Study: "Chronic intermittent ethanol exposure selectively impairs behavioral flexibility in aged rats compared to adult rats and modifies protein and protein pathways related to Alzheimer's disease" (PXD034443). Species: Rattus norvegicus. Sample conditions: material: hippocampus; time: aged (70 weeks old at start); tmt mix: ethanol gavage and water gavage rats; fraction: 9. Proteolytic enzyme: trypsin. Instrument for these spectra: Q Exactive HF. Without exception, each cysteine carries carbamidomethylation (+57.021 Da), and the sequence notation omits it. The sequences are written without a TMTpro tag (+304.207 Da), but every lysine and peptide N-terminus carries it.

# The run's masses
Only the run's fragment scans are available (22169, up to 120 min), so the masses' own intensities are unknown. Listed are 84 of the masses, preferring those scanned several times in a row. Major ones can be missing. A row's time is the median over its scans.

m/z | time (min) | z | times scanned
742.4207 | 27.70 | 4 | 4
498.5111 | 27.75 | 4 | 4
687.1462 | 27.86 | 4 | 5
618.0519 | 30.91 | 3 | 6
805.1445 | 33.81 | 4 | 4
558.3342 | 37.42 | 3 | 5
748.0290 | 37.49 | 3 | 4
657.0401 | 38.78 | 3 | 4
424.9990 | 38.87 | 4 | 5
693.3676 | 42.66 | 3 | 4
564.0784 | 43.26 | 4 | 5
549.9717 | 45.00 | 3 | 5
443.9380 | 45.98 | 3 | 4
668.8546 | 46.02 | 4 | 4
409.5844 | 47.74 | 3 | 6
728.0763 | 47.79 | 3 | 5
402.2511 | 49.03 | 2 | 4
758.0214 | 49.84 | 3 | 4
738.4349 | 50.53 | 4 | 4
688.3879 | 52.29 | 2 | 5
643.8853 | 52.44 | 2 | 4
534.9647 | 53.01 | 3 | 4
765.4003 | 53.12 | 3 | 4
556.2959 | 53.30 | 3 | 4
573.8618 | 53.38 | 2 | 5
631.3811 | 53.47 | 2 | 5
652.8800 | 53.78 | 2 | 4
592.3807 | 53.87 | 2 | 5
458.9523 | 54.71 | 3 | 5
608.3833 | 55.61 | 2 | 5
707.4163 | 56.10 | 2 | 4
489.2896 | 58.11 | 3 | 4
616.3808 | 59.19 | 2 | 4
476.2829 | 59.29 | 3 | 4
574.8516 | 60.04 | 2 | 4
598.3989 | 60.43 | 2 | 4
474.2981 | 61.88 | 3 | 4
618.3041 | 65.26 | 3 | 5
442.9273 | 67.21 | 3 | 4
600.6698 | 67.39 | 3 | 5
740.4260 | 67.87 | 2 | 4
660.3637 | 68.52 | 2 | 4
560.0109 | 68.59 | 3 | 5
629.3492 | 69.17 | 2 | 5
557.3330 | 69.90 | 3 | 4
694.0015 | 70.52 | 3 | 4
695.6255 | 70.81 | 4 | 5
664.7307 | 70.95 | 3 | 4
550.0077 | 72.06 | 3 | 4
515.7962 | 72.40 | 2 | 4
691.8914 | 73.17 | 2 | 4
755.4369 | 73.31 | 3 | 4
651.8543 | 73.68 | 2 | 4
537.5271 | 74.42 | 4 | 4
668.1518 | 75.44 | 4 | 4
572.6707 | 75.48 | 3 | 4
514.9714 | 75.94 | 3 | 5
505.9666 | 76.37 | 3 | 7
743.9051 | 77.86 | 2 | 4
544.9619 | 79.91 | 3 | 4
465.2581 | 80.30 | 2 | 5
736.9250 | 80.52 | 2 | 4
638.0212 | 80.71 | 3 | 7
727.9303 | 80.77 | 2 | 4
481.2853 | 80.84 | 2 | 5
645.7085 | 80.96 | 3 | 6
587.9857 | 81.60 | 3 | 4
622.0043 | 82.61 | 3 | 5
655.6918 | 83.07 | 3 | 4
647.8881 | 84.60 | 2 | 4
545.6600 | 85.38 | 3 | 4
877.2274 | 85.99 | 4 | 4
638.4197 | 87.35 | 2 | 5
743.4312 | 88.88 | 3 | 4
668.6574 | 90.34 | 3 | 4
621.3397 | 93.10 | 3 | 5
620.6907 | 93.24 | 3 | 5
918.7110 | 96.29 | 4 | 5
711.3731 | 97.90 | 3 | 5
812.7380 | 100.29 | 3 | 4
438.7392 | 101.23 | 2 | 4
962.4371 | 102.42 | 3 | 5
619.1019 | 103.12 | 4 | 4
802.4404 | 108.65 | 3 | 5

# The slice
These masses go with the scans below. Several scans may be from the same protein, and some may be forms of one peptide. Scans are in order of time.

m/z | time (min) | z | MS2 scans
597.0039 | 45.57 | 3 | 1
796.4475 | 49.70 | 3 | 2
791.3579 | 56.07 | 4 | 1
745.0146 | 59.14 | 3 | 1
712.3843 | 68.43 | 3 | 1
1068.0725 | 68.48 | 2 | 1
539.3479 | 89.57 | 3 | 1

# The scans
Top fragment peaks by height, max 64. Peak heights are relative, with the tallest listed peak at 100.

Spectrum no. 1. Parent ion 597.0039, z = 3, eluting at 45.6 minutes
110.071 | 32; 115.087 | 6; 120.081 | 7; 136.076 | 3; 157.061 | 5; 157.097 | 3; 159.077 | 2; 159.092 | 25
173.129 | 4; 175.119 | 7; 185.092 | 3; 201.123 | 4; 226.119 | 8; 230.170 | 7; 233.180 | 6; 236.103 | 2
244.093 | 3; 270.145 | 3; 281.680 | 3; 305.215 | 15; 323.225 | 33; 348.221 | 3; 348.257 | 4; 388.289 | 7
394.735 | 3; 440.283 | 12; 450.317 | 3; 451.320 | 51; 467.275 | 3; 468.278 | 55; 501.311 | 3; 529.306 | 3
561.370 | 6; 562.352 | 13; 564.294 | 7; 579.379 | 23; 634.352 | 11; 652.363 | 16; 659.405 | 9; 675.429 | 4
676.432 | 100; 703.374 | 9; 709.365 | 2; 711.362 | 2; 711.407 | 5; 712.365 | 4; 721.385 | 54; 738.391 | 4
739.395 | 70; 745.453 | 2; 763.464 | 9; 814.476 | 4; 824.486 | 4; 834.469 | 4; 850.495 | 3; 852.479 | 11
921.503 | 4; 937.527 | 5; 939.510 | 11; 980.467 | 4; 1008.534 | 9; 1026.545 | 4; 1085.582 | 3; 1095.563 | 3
Explained peaks: imm. Y = 136.076 | int(PS-CO) = 157.097 | int(SI-CO) = 173.129 | int(PS) = 185.092 | int(SI) = 201.123 | int(PQ) = 226.119 | y2-NH3^2 = 281.680 | cleaved tag = 305.215 | a1 = 440.283 | y1 = 451.320 | b1 = 468.278 | y2-H2O = 561.370 | y2-NH3 = 562.352 | y2 = 579.379 | b3-H2O = 634.352 | b3 = 652.363 | y3-NH3 = 659.405 | y3 = 676.432 | b4-H2O = 721.385 | b4 = 739.395 | y4-H2O = 745.453 | y4 = 763.464 | a5 = 824.486 | b5-H2O = 834.469 | y5 = 850.495 | b5 = 852.479 | b6-H2O = 921.503 | y6 = 937.527 | b6 = 939.510 | b7-H2O = 1008.534 | b7 = 1026.545 | b8-H2O = 1095.563
Hits:
  YPSSISSSPQK 0.99

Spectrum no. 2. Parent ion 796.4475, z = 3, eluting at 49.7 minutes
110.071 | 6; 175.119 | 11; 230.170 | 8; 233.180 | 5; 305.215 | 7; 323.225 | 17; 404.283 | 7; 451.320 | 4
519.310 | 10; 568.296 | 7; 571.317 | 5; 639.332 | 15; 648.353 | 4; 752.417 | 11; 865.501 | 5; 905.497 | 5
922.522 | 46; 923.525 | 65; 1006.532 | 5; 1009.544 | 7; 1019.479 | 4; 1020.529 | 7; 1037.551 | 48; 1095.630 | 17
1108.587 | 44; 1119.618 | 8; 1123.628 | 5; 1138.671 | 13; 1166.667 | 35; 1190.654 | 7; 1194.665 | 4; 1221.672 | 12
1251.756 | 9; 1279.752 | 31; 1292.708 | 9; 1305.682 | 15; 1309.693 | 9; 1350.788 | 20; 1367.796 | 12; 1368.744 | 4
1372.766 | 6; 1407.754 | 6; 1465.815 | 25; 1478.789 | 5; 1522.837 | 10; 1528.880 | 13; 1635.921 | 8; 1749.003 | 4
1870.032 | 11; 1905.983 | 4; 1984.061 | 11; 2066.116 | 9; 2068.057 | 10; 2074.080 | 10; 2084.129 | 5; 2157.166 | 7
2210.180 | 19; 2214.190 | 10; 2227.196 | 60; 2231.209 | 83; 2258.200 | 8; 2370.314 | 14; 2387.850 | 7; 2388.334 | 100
Explained peaks: nothing assigned
Hits: unidentified

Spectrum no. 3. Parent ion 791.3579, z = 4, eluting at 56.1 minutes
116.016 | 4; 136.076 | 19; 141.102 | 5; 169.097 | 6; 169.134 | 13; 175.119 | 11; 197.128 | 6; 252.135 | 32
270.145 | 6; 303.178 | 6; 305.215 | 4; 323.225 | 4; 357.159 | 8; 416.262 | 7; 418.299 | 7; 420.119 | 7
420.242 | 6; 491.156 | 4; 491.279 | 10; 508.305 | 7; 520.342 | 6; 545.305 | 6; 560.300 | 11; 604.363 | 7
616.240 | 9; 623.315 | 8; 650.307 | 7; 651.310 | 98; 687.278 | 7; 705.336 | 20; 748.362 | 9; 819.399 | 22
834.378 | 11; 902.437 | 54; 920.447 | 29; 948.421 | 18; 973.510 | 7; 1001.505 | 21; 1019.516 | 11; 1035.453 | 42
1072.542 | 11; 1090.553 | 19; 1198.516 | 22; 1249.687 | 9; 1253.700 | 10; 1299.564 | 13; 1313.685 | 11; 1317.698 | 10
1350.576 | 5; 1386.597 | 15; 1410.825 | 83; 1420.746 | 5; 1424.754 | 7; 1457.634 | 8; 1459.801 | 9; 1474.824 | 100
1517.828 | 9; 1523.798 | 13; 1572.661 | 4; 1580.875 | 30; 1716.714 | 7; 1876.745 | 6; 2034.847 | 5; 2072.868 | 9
Explained peaks: imm. Y = 136.076 | int(PA-CO) = 141.102 | int(PA) = 169.097 | int(PV-CO) = 169.134 | y1 = 175.119 | int(PV) = 197.128 | int(PAT-H2O) = 252.135 | int(PAT) = 270.145 | y2 = 303.178 | cleaved tag = 305.215 | int(PVC) = 357.159 | y3 = 416.262 | int(CGSD) = 420.119 | b1 = 420.242 | int(SNEC) = 491.156 | b2 = 491.279 | y4 = 545.305 | int(PVCGSD) = 616.240 | a3 = 623.315 | b3 = 651.310 | y5 = 705.336 | b4 = 748.362 | b5 = 819.399 | y6 = 834.378 | b6-H2O = 902.437 | b6 = 920.447 | y7 = 948.421 | b7-H2O = 1001.505 | b7 = 1019.516 | y8 = 1035.453 | b8-H2O = 1072.542 | b8 = 1090.553 | y9 = 1198.516 | y10 = 1299.564 | y11 = 1386.597 | y12 = 1457.634 | y13 = 1572.661 | y15 = 1716.714 | y16 = 1876.745 | y18 = 2072.868
Hits:
  N[+0.9840]ACPATVAPVCGSDASTYSNECELQR 0.99

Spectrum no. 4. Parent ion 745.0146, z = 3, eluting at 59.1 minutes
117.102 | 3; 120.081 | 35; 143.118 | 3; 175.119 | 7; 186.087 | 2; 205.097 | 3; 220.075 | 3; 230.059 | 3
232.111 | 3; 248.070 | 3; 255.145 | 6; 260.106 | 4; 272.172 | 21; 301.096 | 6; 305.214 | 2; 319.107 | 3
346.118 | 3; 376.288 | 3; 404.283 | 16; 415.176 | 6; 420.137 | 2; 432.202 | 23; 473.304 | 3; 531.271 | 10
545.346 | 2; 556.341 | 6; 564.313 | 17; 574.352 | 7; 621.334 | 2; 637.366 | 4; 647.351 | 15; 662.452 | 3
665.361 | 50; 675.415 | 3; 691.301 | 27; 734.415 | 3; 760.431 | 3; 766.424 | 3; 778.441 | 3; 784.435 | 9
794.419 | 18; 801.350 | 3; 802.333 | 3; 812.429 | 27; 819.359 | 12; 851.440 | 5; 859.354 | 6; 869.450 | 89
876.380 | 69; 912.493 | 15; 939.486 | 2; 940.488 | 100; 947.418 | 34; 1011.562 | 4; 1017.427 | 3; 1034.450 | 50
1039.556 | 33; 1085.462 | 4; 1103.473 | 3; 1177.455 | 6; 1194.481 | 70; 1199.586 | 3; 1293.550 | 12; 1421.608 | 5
Explained peaks: imm. F = 120.081 | y1 = 175.119 | int(GQ) = 186.087 | int(FG) = 205.097 | int(CS-CO) = 220.075 | int(CS-H2O) = 230.059 | int(VC-CO) = 232.111 | int(CS) = 248.070 | y2-NH3 = 255.145 | int(VC) = 260.106 | y2 = 272.172 | int(CSA-H2O) = 301.096 | cleaved tag = 305.214 | int(CSA) = 319.107 | int(GQC) = 346.118 | a1 = 376.288 | b1 = 404.283 | y3-NH3 = 415.176 | int(CVC) = 420.137 | y3 = 432.202 | y4 = 531.271 | b2 = 564.313 | a3 = 637.366 | b3-H2O = 647.351 | b3 = 665.361 | y5 = 691.301 | a4 = 784.435 | b4-H2O = 794.419 | y6-NH3 = 802.333 | b4 = 812.429 | y6 = 819.359 | b5-H2O = 851.440 | y7-NH3 = 859.354 | b5 = 869.450 | y7 = 876.380 | a6 = 912.493 | b6 = 940.488 | y8 = 947.418 | a7 = 1011.562 | y9-NH3 = 1017.427 | y9 = 1034.450 | b7 = 1039.556 | y10-NH3 = 1177.455 | y10 = 1194.481 | b8 = 1199.586 | y11 = 1293.550 | y13 = 1421.608
Hits:
  VCTFGAVCSAGQCVCPR 0.99

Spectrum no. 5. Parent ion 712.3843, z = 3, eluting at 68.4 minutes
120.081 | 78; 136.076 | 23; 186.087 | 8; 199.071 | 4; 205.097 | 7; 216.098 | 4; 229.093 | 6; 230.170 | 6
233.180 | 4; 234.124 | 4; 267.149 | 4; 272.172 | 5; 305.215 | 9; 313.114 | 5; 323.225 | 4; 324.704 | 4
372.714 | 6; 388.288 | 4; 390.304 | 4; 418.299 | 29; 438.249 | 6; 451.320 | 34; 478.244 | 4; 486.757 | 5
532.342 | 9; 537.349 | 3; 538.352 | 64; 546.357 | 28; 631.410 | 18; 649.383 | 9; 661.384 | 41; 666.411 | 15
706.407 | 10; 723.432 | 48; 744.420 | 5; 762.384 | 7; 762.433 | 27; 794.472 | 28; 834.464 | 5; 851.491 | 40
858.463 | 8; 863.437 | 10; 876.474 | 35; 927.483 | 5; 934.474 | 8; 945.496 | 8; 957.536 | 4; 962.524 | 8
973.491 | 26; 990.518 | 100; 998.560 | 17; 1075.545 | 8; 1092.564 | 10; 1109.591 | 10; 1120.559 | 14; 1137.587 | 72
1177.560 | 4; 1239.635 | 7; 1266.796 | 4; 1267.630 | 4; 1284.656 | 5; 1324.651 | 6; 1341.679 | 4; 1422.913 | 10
Explained peaks: imm. F = 120.081 | int(GQ) = 186.087 | int(FG) = 205.097 | int(TN) = 216.098 | int(NN) = 229.093 | cleaved tag = 305.215 | y3-H2O^2 = 324.704 | a1 = 390.304 | b1 = 418.299 | y1 = 451.320 | y2 = 538.352 | b2 = 546.357 | y3-NH3 = 649.383 | b3 = 661.384 | y3 = 666.411 | y4-NH3 = 706.407 | y4 = 723.432 | b4-H2O = 744.420 | b4 = 762.433 | y5 = 794.472 | y6-NH3 = 834.464 | y6 = 851.491 | b5-H2O = 858.463 | b5 = 876.474 | a6 = 962.524 | b6-NH3 = 973.491 | b6 = 990.518 | y7 = 998.560 | a7 = 1109.591 | b7-NH3 = 1120.559 | b7 = 1137.587 | b8-NH3 = 1267.630 | b8 = 1284.656 | b9-NH3 = 1324.651 | b9 = 1341.679
Hits:
  LQDTNNFFGAGQSK 0.99

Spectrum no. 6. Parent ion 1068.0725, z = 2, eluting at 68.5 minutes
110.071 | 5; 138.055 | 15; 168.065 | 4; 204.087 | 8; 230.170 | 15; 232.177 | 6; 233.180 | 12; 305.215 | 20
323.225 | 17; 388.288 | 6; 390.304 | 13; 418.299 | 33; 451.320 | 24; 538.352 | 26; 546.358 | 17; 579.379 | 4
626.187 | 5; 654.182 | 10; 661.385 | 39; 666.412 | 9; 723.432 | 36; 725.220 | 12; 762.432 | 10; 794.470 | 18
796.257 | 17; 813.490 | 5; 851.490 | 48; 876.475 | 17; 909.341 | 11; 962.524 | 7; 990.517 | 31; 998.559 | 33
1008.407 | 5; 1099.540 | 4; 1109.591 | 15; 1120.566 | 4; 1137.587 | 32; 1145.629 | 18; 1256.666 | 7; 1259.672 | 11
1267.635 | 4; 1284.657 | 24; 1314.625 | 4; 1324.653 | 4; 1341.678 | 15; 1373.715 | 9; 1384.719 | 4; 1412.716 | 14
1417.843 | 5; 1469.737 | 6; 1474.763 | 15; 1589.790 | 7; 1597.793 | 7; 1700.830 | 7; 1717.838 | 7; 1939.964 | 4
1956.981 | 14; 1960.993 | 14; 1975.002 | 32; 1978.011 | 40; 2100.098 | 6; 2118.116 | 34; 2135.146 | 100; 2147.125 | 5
Same neutral mass as scan 5, at another charge and at about the same time. Shared peaks include scan 5's b9, y1, y2, y3, y4, y5, y6 and y7.
Explained peaks: cleaved tag = 305.215 | a1 = 390.304 | b1 = 418.299 | y1 = 451.320 | y2 = 538.352 | b2 = 546.358 | b3 = 661.385 | y3 = 666.412 | y4 = 723.432 | b4 = 762.432 | y5 = 794.470 | y6 = 851.490 | b5 = 876.475 | a6 = 962.524 | b6 = 990.517 | y7 = 998.559 | a7 = 1109.591 | b7-NH3 = 1120.566 | b7 = 1137.587 | y8 = 1145.629 | a8 = 1256.666 | y9 = 1259.672 | b8-NH3 = 1267.635 | b8 = 1284.657 | b9-NH3 = 1324.653 | b9 = 1341.678 | y10 = 1373.715 | a10 = 1384.719 | b10 = 1412.716 | b11 = 1469.737 | y11 = 1474.763 | y12 = 1589.790 | b12 = 1597.793 | y13-NH3 = 1700.830 | y13 = 1717.838 | precursor = 2135.146
Hits:
  LQDTNNFFGAGQSK 0.99

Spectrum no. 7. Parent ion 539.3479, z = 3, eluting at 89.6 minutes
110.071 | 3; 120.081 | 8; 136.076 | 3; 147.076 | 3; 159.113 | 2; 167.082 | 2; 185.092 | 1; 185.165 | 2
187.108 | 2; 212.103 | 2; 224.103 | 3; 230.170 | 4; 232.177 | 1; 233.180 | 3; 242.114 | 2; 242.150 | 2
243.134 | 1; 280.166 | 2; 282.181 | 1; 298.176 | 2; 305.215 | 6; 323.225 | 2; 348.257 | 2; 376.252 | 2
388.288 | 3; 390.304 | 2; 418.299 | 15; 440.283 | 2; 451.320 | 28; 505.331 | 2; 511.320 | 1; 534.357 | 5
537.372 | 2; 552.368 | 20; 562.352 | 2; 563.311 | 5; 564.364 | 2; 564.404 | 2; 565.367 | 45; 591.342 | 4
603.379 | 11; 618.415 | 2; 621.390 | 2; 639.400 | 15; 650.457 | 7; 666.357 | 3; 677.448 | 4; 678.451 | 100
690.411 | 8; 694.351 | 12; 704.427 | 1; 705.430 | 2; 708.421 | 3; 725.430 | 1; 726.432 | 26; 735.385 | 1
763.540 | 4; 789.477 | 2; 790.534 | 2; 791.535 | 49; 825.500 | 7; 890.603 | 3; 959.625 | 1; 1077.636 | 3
Explained peaks: imm. F = 120.081 | int(VS-CO) = 159.113 | int(VS) = 187.108 | cleaved tag = 305.215 | a1 = 390.304 | b1 = 418.299 | y1 = 451.320 | y2-H2O = 534.357 | a2 = 537.372 | y2 = 552.368 | b2 = 565.367 | y3-H2O = 621.390 | y3 = 639.400 | a3 = 650.457 | b3 = 678.451 | y4-H2O = 708.421 | y4 = 726.432 | a4 = 763.540 | b4 = 791.535 | y5 = 825.500 | b5 = 890.603 | b6-H2O = 959.625
Hits:
  LFLIVSSTK 0.99

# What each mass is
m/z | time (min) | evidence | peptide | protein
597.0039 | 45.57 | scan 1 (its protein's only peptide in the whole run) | YPSSISSSPQK | Ubap2l (rests on one peptide)
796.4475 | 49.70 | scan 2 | unknown | -
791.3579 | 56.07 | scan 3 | N[+0.9840]ACPATVAPVCGSDASTYSNECELQR | Agrn
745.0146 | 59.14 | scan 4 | VCTFGAVCSAGQCVCPR | Agrn
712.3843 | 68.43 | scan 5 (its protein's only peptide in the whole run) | LQDTNNFFGAGQSK | Camk2n1 (rests on one peptide)
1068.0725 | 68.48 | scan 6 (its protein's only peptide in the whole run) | LQDTNNFFGAGQSK | Camk2n1 (rests on one peptide)
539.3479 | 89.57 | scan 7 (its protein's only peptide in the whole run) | LFLIVSSTK | Adaptor related protein complex 5 subunit zeta 1 (A0ABK0LWU2) (rests on one peptide)

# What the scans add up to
- Scans 3 and 4: 2 peptides of Agrin (Agrn, P25304). These scans cover residues 95-120 and 501-517 of its 1959 residues.